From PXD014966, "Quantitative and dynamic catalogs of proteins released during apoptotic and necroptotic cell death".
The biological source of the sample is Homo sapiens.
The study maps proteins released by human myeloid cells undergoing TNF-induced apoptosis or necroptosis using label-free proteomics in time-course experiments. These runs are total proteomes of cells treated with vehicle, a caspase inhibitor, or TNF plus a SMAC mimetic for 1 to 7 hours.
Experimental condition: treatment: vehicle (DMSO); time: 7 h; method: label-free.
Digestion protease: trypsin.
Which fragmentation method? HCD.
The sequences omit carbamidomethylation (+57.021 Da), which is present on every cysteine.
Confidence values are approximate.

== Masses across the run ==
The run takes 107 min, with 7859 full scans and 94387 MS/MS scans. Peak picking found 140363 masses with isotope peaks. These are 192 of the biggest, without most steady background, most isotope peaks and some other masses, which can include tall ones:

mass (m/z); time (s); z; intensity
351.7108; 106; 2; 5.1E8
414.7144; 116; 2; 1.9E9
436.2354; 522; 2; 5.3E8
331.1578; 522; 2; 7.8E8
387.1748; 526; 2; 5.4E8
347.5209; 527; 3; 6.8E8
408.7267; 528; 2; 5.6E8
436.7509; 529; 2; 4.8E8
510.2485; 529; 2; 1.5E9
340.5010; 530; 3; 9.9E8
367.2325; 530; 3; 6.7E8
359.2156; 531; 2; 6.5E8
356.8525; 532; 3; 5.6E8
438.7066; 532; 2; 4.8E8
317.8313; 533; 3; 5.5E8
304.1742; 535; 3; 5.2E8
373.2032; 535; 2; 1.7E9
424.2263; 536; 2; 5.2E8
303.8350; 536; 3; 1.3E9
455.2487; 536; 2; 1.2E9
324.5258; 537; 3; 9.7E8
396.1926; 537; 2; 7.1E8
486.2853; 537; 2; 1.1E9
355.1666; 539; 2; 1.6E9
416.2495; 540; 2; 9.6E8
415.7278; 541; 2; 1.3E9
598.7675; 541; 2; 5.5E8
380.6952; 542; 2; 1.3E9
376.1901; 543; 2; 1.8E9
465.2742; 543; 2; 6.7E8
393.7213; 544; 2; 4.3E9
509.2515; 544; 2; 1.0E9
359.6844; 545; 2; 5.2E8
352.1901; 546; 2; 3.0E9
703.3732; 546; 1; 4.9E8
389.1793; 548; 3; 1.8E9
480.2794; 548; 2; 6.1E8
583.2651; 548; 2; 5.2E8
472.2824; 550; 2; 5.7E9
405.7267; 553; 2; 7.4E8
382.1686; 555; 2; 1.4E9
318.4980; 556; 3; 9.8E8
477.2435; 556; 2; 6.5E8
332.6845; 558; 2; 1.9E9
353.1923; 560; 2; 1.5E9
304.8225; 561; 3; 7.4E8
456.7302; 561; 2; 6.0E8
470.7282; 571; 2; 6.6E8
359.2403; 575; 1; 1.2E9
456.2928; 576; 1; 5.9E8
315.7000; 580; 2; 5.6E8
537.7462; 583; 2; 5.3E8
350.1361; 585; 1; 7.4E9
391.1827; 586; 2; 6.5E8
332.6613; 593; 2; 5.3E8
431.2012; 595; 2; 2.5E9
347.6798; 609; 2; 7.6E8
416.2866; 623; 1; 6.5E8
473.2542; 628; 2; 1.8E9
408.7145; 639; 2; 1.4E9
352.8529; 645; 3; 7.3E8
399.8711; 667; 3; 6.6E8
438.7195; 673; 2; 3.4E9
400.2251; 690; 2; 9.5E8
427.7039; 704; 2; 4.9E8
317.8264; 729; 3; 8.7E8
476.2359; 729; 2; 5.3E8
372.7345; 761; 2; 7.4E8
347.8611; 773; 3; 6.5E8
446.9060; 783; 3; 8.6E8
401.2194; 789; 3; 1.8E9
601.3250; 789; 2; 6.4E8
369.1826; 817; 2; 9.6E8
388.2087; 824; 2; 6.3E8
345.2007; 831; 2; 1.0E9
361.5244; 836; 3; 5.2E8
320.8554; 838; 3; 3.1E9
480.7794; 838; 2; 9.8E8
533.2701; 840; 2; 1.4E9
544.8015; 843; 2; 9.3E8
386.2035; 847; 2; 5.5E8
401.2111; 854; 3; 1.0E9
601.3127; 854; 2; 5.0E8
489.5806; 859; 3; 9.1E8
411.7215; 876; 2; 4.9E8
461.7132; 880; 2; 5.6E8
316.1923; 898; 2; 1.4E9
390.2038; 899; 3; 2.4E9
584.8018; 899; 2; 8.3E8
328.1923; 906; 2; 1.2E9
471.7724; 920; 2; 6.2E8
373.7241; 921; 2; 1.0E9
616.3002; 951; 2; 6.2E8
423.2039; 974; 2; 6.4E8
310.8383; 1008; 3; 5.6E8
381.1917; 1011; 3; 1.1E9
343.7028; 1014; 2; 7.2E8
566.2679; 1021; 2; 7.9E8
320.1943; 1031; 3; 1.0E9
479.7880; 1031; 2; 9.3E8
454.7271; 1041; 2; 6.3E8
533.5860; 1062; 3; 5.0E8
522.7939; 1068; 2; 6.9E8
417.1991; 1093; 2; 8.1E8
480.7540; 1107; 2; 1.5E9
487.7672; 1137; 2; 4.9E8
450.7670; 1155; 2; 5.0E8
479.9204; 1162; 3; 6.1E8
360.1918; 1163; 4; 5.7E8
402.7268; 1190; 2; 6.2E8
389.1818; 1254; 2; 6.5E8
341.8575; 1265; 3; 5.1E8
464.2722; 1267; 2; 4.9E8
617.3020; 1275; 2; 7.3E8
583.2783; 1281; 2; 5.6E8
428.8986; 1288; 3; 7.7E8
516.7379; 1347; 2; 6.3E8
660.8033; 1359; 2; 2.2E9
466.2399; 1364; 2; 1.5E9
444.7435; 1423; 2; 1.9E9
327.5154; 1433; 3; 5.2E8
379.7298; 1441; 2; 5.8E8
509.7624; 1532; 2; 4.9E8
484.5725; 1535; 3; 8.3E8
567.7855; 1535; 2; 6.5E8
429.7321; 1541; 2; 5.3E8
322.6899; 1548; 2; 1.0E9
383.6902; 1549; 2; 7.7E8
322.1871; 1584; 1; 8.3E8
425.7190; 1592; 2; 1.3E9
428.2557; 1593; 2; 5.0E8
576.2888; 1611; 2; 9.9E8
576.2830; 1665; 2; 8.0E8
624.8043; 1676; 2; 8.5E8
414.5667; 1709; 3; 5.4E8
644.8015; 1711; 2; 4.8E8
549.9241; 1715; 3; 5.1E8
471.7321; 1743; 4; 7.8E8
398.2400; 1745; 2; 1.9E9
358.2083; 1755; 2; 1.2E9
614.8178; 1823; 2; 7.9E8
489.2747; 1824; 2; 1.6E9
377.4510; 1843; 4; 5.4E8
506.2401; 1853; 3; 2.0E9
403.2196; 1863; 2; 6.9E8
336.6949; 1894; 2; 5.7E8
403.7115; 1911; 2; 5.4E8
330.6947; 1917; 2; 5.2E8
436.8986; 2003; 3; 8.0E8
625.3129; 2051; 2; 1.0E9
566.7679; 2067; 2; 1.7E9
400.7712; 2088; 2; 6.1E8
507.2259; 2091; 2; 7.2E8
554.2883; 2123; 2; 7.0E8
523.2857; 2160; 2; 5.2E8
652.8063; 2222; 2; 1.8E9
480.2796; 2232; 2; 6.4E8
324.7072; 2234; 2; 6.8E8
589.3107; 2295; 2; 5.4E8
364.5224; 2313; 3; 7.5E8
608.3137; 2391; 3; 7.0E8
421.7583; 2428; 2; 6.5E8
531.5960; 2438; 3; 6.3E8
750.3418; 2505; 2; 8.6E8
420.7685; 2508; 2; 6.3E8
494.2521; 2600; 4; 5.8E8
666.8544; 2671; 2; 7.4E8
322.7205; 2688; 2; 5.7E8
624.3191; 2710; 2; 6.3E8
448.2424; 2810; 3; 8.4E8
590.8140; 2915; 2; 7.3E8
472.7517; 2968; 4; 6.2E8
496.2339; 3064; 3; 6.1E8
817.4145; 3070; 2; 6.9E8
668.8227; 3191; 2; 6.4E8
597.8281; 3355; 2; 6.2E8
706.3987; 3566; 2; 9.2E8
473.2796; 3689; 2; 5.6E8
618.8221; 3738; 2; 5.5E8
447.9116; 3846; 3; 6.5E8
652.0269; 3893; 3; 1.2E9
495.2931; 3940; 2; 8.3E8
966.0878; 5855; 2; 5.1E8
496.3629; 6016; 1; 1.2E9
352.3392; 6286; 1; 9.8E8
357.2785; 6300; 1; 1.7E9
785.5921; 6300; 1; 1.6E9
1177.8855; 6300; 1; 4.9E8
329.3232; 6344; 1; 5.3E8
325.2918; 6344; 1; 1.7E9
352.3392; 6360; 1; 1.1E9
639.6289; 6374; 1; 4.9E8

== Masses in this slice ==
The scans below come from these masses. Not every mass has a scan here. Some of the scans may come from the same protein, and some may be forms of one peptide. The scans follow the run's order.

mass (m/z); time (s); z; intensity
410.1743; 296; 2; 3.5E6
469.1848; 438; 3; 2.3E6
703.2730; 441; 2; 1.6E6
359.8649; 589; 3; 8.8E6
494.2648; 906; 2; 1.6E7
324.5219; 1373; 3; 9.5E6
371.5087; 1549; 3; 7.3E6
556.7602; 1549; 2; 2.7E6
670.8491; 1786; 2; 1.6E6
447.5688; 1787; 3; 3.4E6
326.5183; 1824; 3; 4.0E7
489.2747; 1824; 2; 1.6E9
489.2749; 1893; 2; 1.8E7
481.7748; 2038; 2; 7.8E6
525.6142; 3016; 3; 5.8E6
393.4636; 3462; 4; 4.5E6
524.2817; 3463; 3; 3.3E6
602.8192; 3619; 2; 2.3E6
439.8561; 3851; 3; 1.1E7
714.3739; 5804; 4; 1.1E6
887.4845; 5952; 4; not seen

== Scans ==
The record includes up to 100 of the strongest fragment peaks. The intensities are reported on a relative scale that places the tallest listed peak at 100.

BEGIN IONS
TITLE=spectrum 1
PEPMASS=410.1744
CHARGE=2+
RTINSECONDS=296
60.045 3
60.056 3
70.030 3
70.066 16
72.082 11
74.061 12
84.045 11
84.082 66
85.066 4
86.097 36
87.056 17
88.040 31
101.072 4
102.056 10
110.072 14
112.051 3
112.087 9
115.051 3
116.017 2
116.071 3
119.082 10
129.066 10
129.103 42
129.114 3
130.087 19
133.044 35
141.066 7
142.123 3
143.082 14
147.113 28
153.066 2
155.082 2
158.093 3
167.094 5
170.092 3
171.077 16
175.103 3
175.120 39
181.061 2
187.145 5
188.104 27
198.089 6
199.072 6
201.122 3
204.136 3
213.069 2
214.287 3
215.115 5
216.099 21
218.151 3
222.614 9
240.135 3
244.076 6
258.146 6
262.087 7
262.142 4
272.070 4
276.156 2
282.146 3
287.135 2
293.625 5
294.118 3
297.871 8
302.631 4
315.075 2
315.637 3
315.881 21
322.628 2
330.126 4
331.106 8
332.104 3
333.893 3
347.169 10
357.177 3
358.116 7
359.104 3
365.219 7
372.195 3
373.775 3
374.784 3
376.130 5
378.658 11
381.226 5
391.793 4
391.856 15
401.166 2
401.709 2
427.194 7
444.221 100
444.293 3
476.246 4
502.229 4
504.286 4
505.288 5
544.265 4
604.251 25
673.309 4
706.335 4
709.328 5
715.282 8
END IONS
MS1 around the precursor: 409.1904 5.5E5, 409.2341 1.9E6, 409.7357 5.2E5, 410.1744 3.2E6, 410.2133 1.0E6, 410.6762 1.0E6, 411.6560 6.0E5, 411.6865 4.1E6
Top hit: NTCPGDR, 0.90
Peak identities:
444.221,y4
175.120,y1
133.044,imm. C(cam)
88.040,imm. D
188.104,a2
604.251,y5
216.099,b2
87.056,a1
70.066,imm. P
74.061,imm. T
347.169,y3
112.087,imm. R-NH3
222.614,y4++
427.194,y4-NH3
358.116,b3-H2O
199.072,b2-NH3
198.089,b2-H2O
376.130,b3
293.625,y5-H2O++
302.631,y5++
158.093,y1-NH3
294.118,y5-NH3++
129.114,imm. R
359.104,b3-NH3
401.166,prec-H2O++

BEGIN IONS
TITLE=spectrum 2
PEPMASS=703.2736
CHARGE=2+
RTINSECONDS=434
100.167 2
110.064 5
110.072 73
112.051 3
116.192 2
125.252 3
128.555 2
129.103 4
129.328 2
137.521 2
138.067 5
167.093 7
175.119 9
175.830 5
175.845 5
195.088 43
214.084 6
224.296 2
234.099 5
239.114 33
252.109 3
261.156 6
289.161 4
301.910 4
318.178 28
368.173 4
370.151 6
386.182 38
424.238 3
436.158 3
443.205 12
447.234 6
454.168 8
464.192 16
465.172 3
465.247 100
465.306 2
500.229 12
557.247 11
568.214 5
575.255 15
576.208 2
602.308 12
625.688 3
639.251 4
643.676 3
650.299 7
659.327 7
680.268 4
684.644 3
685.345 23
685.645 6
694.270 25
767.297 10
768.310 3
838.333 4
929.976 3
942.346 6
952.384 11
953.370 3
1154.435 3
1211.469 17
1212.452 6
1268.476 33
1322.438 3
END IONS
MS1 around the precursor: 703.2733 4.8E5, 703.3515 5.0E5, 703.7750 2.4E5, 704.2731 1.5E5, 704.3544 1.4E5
Top hit: HGGSDNASTDCER, 0.99
Peak identities:
110.072,imm. H
195.088,b2
1268.476,y12
694.270,prec-H2O++
1211.469,y11
464.192,y3
952.384,y8
767.297,y6
175.119,y1
454.168,b5
167.093,a2
942.346,b10
234.099,b3-H2O
568.214,b6
838.333,y7
680.268,y5
639.251,b7
436.158,b5-H2O
1154.435,y10
252.109,b3

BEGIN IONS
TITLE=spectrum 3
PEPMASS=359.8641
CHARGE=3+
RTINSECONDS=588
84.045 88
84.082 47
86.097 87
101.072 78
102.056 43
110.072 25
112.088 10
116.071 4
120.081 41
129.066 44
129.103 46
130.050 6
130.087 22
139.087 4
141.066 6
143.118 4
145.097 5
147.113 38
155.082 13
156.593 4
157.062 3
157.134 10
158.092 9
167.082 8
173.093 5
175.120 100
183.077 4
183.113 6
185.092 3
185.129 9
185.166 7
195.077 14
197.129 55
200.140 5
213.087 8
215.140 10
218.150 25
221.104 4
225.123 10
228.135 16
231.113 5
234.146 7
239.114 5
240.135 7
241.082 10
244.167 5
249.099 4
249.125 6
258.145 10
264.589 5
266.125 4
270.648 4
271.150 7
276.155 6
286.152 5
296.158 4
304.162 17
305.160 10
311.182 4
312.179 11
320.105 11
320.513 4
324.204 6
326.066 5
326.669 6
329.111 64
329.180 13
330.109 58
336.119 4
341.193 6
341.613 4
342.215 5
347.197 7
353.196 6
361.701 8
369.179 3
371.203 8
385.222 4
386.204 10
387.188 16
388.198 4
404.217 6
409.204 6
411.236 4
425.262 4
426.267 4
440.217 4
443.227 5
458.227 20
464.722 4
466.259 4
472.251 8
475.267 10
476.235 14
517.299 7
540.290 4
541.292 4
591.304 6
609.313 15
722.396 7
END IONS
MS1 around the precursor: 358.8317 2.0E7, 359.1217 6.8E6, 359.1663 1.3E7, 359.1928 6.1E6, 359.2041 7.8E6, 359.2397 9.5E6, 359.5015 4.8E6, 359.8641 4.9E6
Top hit: GAGAVIHTHSK, 0.99
Peak identities:
86.097,imm. L/I
101.072,a2
84.082,imm. K-NH3
129.103,y1-H2O
129.066,b2
147.113,y1
110.072,imm. H
130.087,y1-NH3
228.135,GAV internal
609.313,y5
475.267,y9++
305.160,y5++
158.092,a3
371.203,y3
472.251,y4
361.701,y6++
722.396,y6
234.146,y2
591.304,y5-H2O
353.196,y3-H2O
239.114,b4-H2O
466.259,y9-H2O++
411.236,y7++
296.158,y5-H2O++

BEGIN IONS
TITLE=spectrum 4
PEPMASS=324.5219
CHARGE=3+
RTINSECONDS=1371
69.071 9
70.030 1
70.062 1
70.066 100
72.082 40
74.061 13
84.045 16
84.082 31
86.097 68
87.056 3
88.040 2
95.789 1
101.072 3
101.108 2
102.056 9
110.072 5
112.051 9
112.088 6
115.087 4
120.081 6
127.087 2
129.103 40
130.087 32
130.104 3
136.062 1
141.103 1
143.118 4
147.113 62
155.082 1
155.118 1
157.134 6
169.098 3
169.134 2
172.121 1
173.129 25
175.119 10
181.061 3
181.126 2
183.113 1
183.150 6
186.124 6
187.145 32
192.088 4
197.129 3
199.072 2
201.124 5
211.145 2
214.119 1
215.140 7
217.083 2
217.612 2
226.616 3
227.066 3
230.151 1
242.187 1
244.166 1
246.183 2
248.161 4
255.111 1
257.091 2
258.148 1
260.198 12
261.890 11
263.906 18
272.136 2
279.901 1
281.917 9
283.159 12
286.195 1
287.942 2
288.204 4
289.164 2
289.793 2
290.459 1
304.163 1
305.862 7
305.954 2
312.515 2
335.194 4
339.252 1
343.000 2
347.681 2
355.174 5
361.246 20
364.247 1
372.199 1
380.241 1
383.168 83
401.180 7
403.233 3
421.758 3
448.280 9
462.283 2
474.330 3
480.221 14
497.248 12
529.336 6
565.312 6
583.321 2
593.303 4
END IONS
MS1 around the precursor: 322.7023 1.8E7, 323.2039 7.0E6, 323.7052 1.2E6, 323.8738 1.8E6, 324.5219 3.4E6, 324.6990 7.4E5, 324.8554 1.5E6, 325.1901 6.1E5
Top hit: EDRPITIK, 0.99
Peak identities:
70.066,imm. P
383.168,b3-H2O
86.097,imm. L/I
147.113,y1
129.103,y1-H2O
130.087,y1-NH3
187.145,IT-CO internal
84.082,imm. K-NH3
361.246,y3
84.045,imm. E-H2O
480.221,b4-H2O
74.061,y1++
260.198,y2
102.056,a1
215.140,IT internal
401.180,b3
112.088,imm. R-NH3
183.150,PI-CO internal
593.303,b5-H2O
192.088,b3-H2O++
474.330,y4
130.104,y1-H2O iso1
227.066,b2-H2O
197.129,IT-H2O internal
421.758,y7++
88.040,imm. D
181.126,y3++
272.136,DR internal
217.083,a2
211.145,PI internal
347.681,b6-H2O++
101.108,imm. K
242.187,y2-H2O
172.121,y3-H2O++
364.247,y6++
286.195,y5++

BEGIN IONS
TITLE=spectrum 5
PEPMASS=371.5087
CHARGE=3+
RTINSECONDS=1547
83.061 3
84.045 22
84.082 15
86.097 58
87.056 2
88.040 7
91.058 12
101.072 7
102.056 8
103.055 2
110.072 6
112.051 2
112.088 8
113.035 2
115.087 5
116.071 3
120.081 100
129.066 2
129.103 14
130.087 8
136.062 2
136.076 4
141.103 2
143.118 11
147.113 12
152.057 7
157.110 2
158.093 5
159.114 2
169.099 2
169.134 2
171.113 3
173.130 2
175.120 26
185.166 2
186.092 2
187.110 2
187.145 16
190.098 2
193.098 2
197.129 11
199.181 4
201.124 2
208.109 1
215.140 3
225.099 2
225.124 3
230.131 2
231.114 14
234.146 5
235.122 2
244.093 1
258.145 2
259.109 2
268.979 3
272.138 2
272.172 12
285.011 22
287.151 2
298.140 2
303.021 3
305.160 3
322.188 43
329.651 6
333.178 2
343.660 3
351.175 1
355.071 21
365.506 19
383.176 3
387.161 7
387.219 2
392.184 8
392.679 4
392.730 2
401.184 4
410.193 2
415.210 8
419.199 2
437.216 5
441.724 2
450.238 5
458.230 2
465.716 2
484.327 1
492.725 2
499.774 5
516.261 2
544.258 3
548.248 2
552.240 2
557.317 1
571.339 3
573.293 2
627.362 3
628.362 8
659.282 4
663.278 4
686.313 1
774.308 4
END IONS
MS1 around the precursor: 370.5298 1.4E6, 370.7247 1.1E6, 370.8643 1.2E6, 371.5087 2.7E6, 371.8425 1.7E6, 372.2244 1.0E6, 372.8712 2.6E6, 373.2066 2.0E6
Top hit: QFREDDFR, 0.99
Peak identities:
120.081,imm. F
322.188,y2
175.120,y1
84.045,imm. E-H2O
365.506,prec-H2O+++
415.210,b3-NH3
102.056,imm. E
112.088,imm. R-NH3
101.072,a1
387.161,b6-H2O++
88.040,imm. D
329.651,b5-H2O++
437.216,y3
158.093,y1-NH3
774.308,b6-NH3
659.282,b5-NH3
663.278,y5-H2O
544.258,b4-NH3
305.160,y2-NH3
157.110,y1-H2O
419.199,y6++
548.248,FRED internal
492.725,y7++
552.240,y4
259.109,b2-NH3
410.193,y6-H2O++
272.138,b4-H2O++
208.109,b3-NH3++

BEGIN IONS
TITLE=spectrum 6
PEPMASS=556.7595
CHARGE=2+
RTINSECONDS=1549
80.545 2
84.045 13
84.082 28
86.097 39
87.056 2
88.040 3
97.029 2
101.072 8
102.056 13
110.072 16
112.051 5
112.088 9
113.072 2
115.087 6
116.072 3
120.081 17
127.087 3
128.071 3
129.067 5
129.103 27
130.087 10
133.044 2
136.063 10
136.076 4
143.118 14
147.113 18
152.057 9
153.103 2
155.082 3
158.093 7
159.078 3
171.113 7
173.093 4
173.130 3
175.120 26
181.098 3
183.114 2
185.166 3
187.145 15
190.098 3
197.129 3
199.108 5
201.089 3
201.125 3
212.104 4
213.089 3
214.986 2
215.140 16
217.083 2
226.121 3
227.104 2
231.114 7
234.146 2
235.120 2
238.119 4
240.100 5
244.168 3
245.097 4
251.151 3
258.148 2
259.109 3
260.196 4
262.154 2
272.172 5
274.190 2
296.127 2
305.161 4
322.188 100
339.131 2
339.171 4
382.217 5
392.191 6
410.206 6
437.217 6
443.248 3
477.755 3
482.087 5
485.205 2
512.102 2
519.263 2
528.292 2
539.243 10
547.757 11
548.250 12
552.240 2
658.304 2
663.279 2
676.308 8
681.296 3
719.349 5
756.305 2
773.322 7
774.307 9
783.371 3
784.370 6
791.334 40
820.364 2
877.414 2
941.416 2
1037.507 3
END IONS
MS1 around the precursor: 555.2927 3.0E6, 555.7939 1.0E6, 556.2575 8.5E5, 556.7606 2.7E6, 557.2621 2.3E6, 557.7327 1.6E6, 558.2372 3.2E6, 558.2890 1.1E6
The same neutral mass as scan 5, at another charge and at about the same time. Shared peaks include that scan's y1, y2, y3 and y4.
Top hit: QFREDDFR, 0.99
Peak identities:
322.188,y2
791.334,b6
175.120,y1
120.081,imm. F
102.056,imm. E
84.045,imm. E-H2O
548.250,prec-NH3++
547.757,prec-H2O++
774.307,b6-NH3
112.088,imm. R-NH3
676.308,b5
101.072,a1
158.093,y1-NH3
773.322,b6-H2O
437.217,y3
305.161,y2-NH3
88.040,imm. D
259.109,b2-NH3
663.279,y5-H2O
820.364,y6-NH3
552.240,y4

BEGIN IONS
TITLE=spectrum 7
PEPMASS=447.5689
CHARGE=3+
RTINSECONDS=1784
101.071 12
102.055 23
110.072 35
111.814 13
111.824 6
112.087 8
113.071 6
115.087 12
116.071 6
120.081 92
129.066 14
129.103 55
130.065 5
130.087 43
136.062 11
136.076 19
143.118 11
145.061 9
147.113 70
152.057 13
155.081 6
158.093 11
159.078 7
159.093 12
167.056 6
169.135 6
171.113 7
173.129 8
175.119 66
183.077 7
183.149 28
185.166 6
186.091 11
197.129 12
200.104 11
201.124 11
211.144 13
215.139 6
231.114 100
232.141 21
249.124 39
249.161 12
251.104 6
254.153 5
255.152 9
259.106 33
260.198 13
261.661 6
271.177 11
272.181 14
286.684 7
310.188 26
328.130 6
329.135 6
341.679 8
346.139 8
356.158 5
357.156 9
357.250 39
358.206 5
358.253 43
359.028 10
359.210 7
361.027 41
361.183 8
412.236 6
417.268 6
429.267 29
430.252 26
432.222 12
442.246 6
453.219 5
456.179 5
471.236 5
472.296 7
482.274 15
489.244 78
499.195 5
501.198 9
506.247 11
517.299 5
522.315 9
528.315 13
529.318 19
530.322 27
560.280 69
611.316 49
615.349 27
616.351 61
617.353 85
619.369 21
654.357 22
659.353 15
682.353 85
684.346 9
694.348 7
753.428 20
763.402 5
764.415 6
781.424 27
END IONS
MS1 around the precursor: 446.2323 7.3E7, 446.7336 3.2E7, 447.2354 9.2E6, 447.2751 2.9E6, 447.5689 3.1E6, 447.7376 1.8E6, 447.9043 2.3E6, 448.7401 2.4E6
Top hit: RPLDEAVAGAEGR, 0.99
Peak identities:
682.353,b6
489.244,y5
560.280,y6
175.119,y1
611.316,b5
781.424,b7
102.055,imm. E
654.357,a6
232.141,y2
753.428,a7
659.353,y7
482.274,b4
432.222,y4
158.093,y1-NH3
200.104,AGA internal
361.183,y3
341.679,b6++
112.087,imm. R-NH3
471.236,y5-H2O

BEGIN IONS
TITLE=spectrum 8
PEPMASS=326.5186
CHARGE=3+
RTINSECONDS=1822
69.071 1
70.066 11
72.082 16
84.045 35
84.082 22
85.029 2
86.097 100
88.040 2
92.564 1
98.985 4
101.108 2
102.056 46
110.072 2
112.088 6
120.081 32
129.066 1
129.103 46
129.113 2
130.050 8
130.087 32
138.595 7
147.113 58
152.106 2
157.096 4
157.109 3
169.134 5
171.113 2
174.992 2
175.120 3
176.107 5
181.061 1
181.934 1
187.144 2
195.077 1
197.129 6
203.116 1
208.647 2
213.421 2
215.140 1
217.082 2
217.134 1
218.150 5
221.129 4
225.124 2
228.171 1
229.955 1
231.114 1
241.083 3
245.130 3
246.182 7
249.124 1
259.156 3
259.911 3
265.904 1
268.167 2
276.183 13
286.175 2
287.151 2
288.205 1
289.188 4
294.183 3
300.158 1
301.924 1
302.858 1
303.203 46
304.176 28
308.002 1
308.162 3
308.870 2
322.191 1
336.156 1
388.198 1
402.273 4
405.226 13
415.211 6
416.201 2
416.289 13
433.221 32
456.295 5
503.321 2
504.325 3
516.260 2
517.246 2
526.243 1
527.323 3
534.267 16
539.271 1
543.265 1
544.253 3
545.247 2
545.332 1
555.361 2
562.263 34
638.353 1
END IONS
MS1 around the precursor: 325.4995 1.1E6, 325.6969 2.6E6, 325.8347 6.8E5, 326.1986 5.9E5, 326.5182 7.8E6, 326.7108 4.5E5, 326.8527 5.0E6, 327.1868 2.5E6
Top hit: RFEELGVK, 0.99
Peak identities:
86.097,imm. L/I
147.113,y1
102.056,imm. E
129.103,y1-H2O
303.203,y3
84.045,imm. E-H2O
562.263,b4
120.081,imm. F
130.087,y1-NH3
433.221,b3
304.176,b2
84.082,imm. K-NH3
534.267,a4
72.082,imm. V
405.226,a3
276.183,a2
416.289,y4
246.182,y2
112.088,imm. R-NH3
415.211,b3-H2O
157.096,GV internal
544.253,b4-H2O
527.323,y5-H2O
208.647,y4++
287.151,b2-NH3
171.113,LG internal
101.108,imm. K
152.106,y3++
286.175,y3-NH3
129.113,a1
228.171,y2-H2O
545.332,y5
300.158,ELG internal

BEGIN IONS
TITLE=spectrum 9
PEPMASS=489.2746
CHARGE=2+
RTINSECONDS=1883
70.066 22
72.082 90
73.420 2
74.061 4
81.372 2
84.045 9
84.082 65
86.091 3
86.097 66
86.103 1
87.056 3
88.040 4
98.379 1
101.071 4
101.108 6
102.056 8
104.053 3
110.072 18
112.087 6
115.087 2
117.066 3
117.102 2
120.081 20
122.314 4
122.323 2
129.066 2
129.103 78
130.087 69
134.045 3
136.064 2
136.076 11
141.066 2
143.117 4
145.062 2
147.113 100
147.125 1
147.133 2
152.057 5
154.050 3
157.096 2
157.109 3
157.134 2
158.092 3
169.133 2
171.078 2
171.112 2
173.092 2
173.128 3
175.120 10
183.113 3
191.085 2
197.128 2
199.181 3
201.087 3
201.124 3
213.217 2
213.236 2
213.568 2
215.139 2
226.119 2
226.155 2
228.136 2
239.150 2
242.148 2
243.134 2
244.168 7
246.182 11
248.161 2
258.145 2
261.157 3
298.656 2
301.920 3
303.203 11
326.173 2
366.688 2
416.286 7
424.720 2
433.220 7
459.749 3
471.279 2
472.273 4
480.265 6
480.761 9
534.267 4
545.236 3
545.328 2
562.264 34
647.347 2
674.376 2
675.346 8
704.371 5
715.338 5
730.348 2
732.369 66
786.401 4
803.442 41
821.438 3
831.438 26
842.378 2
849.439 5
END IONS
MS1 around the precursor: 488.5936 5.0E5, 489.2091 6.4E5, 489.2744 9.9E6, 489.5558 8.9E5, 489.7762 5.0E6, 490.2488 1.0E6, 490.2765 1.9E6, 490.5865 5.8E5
The same neutral mass as scan 8, at another charge. Recurring here: that scan's b3, b4, y1, y2, y3, y4 and y5.
Top hit: RFEELGVK, 0.99
Peak identities:
147.113,y1
72.082,imm. V
129.103,y1-H2O
130.087,y1-NH3
732.369,b6
86.097,imm. L/I
84.082,imm. K-NH3
803.442,a7
562.264,b4
831.438,b7
120.081,imm. F
246.182,y2
303.203,y3
480.761,prec-NH3++
84.045,imm. E-H2O
102.056,imm. E
675.346,b5
416.286,y4
433.220,b3
101.108,imm. K
480.265,prec-H2O++
112.087,imm. R-NH3
704.371,a6
715.338,b6-NH3
534.267,a4
143.117,LG-CO internal
545.236,b4-NH3
821.438,y7
215.139,EL-CO internal
545.328,y5
366.688,b6++
647.347,a5
674.376,y6
157.096,GV internal
171.112,LG internal
243.134,EL internal

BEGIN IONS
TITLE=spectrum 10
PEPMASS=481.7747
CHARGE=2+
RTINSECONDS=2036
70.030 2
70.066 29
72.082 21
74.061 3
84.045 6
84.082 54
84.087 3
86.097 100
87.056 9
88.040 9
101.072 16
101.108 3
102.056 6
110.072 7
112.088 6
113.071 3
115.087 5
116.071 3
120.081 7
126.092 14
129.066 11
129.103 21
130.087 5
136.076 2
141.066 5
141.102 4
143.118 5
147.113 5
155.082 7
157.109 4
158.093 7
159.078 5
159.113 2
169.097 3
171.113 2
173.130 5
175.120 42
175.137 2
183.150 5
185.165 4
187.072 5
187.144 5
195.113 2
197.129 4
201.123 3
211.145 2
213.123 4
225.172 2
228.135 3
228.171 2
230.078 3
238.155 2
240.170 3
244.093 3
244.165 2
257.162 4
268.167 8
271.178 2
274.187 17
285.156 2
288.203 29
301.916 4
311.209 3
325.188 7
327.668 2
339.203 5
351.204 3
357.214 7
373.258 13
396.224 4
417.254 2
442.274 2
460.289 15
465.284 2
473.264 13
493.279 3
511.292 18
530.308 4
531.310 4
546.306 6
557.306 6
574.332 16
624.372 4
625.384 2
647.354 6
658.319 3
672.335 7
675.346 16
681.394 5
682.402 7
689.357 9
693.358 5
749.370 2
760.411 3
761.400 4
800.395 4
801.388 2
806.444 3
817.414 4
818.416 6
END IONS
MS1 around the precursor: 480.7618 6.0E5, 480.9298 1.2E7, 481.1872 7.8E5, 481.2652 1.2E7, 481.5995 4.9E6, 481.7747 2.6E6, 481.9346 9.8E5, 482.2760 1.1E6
Top hit: RIFEEIR, 0.99
Peak identities:
86.097,imm. L/I
175.120,y1
288.203,y2
675.346,b5
473.264,prec-NH3++
120.081,imm. F
158.093,y1-NH3
647.354,a5
102.056,imm. E
84.045,imm. E-H2O
112.088,imm. R-NH3
546.306,b4
693.358,y5
157.109,y1-H2O
806.444,y6
658.319,b5-NH3
271.178,y2-NH3

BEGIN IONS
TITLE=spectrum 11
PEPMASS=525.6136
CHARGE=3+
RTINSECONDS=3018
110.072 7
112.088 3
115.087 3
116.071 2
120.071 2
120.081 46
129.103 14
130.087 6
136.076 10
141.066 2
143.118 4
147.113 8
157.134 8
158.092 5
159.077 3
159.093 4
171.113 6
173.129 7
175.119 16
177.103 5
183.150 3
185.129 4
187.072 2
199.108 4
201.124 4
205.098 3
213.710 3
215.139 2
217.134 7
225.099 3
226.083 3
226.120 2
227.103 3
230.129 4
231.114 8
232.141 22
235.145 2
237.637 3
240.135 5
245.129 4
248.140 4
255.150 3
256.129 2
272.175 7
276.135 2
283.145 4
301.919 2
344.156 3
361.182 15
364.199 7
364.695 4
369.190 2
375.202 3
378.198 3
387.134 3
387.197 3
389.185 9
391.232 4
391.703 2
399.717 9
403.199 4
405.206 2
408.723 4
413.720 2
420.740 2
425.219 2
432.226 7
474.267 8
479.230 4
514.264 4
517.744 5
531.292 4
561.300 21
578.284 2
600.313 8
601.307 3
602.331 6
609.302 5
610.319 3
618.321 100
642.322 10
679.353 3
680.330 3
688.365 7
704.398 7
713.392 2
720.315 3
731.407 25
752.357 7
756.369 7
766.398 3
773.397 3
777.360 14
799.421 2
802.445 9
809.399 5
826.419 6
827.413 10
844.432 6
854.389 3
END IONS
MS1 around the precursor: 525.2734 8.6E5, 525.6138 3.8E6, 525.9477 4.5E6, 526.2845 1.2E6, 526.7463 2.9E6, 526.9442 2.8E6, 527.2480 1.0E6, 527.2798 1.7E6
Top hit: QNKPTGFALGSIEGR, 0.99
Peak identities:
618.321,y6
120.081,imm. F
731.407,y7
232.141,y2
561.300,y5
175.119,y1
361.182,y3
827.413,b8-NH3
802.445,y8
474.267,y4
157.134,AL-CO internal
600.313,y6-H2O
756.369,b7-NH3
173.129,SI-CO internal
826.419,b8-H2O
844.432,b8
171.113,LG internal
158.092,y1-NH3
609.302,b6-NH3
177.103,b3-H2O++
201.124,SI internal
143.118,LG-CO internal
403.199,PTGF internal
185.129,AL internal
199.108,PT internal
205.098,GF internal
773.397,b7
159.077,TG internal
112.088,imm. R-NH3
237.637,y4++
344.156,y3-NH3
226.083,b2-NH3
378.198,b7-H2O++
387.197,b7++
225.099,b2-H2O
713.392,y7-H2O
256.129,PTG internal
141.066,TG-H2O internal
187.072,EG internal
276.135,GFA internal
226.120,b4-NH3++

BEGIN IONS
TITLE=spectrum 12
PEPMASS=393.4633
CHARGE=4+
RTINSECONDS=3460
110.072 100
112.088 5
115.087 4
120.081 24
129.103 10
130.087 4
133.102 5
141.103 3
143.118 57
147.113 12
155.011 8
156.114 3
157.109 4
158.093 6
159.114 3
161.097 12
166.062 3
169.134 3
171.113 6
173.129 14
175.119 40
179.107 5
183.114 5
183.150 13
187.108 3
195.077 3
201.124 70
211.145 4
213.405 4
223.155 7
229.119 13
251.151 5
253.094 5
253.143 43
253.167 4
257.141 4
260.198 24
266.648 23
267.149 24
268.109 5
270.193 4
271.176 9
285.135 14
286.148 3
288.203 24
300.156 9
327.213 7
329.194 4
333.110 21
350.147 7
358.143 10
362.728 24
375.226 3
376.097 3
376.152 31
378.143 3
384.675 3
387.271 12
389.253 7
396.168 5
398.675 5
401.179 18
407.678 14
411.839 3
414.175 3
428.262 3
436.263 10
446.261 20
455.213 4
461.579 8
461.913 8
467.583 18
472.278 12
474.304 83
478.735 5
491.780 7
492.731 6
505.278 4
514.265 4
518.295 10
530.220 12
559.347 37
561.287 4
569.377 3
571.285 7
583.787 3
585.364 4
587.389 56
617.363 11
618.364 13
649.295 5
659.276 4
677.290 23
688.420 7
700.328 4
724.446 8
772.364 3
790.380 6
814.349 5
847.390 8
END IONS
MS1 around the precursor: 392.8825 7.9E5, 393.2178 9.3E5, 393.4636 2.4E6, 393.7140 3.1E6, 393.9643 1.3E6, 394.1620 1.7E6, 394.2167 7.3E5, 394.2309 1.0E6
Top hit: GLREDEFHISVIR, 0.99
Peak identities:
110.072,imm. H
474.304,y4
201.124,IS internal
143.118,a2
587.389,y5
175.119,y1
120.081,imm. F
362.728,y6++
288.203,y2
401.179,RED internal
467.583,y11+++
173.129,IS-CO internal
285.135,FH internal
387.271,y3
530.220,REDE internal
436.263,y7++
271.176,y2-NH3
724.446,y6
847.390,b7
327.213,b3
223.155,HI-CO internal
571.285,b5
491.780,y8-H2O++
158.093,y1-NH3
171.113,b2
492.731,b8++
112.088,imm. R-NH3
396.168,EFH-H2O internal
251.151,HI internal
183.114,IS-H2O internal
514.265,LRED internal
257.141,FH-CO internal
270.193,y2-H2O
157.109,y1-H2O
505.278,y12+++
700.328,b6
187.108,SV internal
159.114,SV-CO internal
569.377,y5-H2O
583.787,b10-H2O++
286.148,b5++
414.175,EFH internal

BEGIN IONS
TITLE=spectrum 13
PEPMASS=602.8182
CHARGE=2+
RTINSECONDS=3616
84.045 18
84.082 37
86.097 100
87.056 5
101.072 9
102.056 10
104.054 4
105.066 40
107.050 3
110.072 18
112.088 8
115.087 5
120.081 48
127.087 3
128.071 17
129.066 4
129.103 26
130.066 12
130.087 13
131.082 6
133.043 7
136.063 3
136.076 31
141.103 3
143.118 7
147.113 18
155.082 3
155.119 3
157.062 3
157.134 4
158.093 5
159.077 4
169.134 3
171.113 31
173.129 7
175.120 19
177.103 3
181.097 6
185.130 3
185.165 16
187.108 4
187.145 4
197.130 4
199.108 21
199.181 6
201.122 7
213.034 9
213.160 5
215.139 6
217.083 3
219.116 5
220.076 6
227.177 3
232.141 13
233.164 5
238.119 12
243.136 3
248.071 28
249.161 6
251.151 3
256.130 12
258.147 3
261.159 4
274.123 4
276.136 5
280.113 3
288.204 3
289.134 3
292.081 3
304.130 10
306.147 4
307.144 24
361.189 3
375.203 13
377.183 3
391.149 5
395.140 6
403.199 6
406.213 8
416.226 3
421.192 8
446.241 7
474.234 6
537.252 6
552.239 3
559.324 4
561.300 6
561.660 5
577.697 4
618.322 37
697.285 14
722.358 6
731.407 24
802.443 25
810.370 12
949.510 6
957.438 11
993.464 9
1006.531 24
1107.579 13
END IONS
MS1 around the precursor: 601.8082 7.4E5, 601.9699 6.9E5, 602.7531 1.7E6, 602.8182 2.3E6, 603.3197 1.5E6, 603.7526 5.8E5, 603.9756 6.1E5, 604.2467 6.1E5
Relative to scan 11, this peptide measures about 370.20 Da lighter. The peaks in common include that scan's y1, y2, y3, y5, y6, y7 and y8. Moved by the same mass: scan 11's b7 to 403.199 (b4 here), b8 to 474.234 (b5 here).
Top hit: PTGFALGSIEGR, 0.99
Peak identities:
86.097,imm. L/I
120.081,imm. F
618.322,y6
171.113,a2
802.443,y8
1006.531,y10
731.407,y7
199.108,b2
175.120,y1
84.045,imm. E-H2O
375.203,a4
1107.579,y11
232.141,y2
256.130,b3
238.119,b3-H2O
102.056,imm. E
112.088,imm. R-NH3
446.241,a5
474.234,b5
561.300,y5
403.199,b4
181.097,b2-H2O
949.510,y9
158.093,y1-NH3
276.136,GFA internal
306.147,TGF internal
377.183,TGFA internal
361.189,y3
258.147,LGS internal

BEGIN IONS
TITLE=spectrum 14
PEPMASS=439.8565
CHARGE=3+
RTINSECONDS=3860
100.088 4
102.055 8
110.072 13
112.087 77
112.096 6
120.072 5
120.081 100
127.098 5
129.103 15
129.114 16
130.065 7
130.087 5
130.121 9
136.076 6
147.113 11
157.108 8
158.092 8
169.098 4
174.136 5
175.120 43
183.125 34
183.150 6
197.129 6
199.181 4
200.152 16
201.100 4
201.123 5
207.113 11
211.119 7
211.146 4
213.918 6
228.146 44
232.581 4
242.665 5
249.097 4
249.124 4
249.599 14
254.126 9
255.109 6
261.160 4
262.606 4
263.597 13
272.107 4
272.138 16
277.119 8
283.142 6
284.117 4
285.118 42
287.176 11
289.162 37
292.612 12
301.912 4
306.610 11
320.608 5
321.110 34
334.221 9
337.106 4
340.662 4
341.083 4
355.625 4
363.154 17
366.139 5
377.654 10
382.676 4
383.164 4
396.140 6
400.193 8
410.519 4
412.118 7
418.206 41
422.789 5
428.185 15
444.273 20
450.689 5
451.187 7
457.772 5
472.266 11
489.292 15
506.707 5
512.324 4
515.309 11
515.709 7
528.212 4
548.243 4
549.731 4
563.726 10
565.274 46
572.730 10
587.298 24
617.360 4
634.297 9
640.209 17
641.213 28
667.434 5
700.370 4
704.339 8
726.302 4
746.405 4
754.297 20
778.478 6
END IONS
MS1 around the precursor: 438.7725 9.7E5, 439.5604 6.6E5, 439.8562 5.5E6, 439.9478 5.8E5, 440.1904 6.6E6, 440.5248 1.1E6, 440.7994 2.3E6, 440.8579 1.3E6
Top hit: RAPFDLFENR + an iron(III) ion in place of three protons (+52.911 Da) (site open), 0.90
Peak identities:
120.081,imm. F
112.087,imm. R-NH3
565.274,y4
228.146,b2
175.120,y1
418.206,y3
289.162,y2
444.273,a4
640.209,b5
200.152,a2
272.138,y2-NH3
129.114,a1
472.266,b4
157.108,y1-H2O
102.055,imm. E
158.092,y1-NH3
400.193,y3-H2O
211.119,b2-NH3
283.142,y4++
320.608,b5++
450.689,b7++
548.243,y4-NH3

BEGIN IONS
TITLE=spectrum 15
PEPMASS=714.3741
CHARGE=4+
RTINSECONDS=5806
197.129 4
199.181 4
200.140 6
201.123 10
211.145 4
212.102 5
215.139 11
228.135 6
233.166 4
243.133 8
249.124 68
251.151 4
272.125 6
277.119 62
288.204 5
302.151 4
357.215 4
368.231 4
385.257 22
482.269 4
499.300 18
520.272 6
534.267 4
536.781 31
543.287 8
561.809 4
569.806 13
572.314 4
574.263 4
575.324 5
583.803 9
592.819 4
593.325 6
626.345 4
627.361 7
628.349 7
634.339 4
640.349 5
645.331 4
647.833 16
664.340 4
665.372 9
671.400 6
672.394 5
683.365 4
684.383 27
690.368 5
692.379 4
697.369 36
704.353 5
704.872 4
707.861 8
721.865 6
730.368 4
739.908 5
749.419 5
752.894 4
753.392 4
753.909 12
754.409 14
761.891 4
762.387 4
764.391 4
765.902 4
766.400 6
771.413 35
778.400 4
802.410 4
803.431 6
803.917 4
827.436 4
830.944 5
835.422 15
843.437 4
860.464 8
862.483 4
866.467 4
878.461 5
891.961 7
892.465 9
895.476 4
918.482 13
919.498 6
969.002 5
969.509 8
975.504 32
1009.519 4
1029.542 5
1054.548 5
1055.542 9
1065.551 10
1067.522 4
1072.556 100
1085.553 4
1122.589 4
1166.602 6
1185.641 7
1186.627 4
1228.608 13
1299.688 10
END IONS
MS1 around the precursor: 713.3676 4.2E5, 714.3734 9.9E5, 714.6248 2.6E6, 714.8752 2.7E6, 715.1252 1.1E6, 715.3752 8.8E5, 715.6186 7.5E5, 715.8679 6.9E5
Top hit: FEVGDIM[+15.9949]LIRDHINLPGFSGQNPLR, 0.99
Peak identities:
1072.556,y10
249.124,a2
277.119,b2
771.413,y7
975.504,y9
536.781,y10++
684.383,y6
385.257,y3
499.300,y4
835.422,b14++
918.482,y8
1299.688,y12
892.465,b15++ iso1
969.509,b17++ iso1
1185.641,y11
627.361,y5
891.961,b15++
272.125,VGD internal
593.325,y11++
228.135,IN internal
200.140,IN-CO internal
721.865,b12++
212.102,NP internal
288.204,y2
1054.548,y10-H2O
969.002,b17++
482.269,y4-NH3
251.151,HI internal
368.231,y3-NH3
302.151,PGF internal
574.263,PGFSGQ internal
778.400,b13++
211.145,LP internal

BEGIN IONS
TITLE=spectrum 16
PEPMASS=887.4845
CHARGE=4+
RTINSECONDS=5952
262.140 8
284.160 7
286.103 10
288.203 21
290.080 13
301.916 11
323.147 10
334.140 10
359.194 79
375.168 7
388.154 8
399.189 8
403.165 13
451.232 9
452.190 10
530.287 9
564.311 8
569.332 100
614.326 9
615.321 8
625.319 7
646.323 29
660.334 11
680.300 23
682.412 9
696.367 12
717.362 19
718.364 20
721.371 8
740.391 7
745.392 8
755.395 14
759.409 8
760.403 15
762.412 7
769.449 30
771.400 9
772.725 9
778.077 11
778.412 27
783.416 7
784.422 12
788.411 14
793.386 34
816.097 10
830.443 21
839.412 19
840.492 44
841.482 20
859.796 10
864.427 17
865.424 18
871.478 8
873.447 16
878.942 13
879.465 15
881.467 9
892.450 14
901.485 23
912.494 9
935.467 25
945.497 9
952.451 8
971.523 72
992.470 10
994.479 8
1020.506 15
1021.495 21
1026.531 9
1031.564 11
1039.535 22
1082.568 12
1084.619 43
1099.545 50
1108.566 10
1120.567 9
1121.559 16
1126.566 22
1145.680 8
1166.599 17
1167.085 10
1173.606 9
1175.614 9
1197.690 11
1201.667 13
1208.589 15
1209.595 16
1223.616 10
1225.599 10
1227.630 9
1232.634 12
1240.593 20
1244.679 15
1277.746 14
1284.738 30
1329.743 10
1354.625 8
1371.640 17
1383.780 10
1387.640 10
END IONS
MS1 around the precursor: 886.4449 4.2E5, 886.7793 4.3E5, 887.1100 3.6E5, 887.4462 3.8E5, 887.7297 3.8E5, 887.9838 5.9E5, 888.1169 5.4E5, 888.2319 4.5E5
Top hit: ANHEEVLAAGKQAAQKLEQFVSILMASIPLPDK, 0.99
Peak identities:
569.332,y5
359.194,y3
971.523,y9
840.492,y8
1084.619,y10
793.386,b7
1284.738,y12
769.449,y7
935.467,b9
680.300,b6
865.424,b8 iso1
864.427,b8
1166.599,b22-H2O++
1082.568,b20++
1197.690,y11
660.334,b13++
1223.616,b23-NH3++
452.190,b4
1383.780,y13
323.147,b3
992.470,b10
1167.085,b22-NH3++
682.412,y6
1120.567,b11
1175.614,b22++
262.140,y2
871.478,y24+++

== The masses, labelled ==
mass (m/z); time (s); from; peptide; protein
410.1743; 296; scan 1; NTCPGDR; SHMT2 (or a close relative)
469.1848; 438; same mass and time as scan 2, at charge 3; HGGSDNASTDCER; NRDC
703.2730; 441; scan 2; HGGSDNASTDCER; NRDC
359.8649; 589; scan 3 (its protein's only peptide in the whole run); GAGAVIHTHSK; APIP (rests on one peptide)
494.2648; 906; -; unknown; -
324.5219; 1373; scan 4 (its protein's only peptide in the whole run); EDRPITIK; VPS28 (rests on one peptide)
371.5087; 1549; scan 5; QFREDDFR; SHMT2
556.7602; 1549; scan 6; QFREDDFR; SHMT2
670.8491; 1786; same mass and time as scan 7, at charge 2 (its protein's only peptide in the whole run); RPLDEAVAGAEGR; DENND6A (rests on one peptide)
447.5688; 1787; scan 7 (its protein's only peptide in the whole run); RPLDEAVAGAEGR; DENND6A (rests on one peptide)
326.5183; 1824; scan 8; RFEELGVK; GLO1
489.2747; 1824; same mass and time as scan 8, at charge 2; RFEELGVK; GLO1
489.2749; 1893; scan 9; RFEELGVK; GLO1
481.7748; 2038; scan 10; RIFEEIR; NRDC
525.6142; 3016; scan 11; QNKPTGFALGSIEGR; RAE1
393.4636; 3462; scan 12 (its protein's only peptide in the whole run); GLREDEFHISVIR; CHKA (rests on one peptide)
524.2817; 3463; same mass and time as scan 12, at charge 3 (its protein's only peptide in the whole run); GLREDEFHISVIR; CHKA (rests on one peptide)
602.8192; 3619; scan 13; PTGFALGSIEGR; RAE1
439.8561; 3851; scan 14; RAPFDLFENR with an iron(III) ion in place of three protons (+52.911 Da) (unlocalised); HSP90AA1
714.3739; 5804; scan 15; FEVGDIM[+15.9949]LIRDHINLPGFSGQNPLR; PNP
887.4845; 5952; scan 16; ANHEEVLAAGKQAAQKLEQFVSILMASIPLPDK; PNP

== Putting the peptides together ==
- Scans 1, 5 and 6: 2 peptides of Serine hydroxymethyltransferase, mitochondrial (SHMT2, P34897). These scans cover residues 410-416 and 435-442 of its 504 residues. 1 of the peptides could also come from a close relative.
- Scans 2 and 10: 2 peptides of Nardilysin (NRDC, O43847). These scans cover residues 259-271 and 540-546 of its 1151 residues.
- Scans 11 and 13: 2 peptides of mRNA export factor RAE1 (RAE1, P78406). These scans cover residues 225-239 of its 368 residues.
- Scans 15 and 16: 2 peptides of Purine nucleoside phosphorylase (PNP, P00491). These scans cover residues 124-148 and 255-287 of its 289 residues.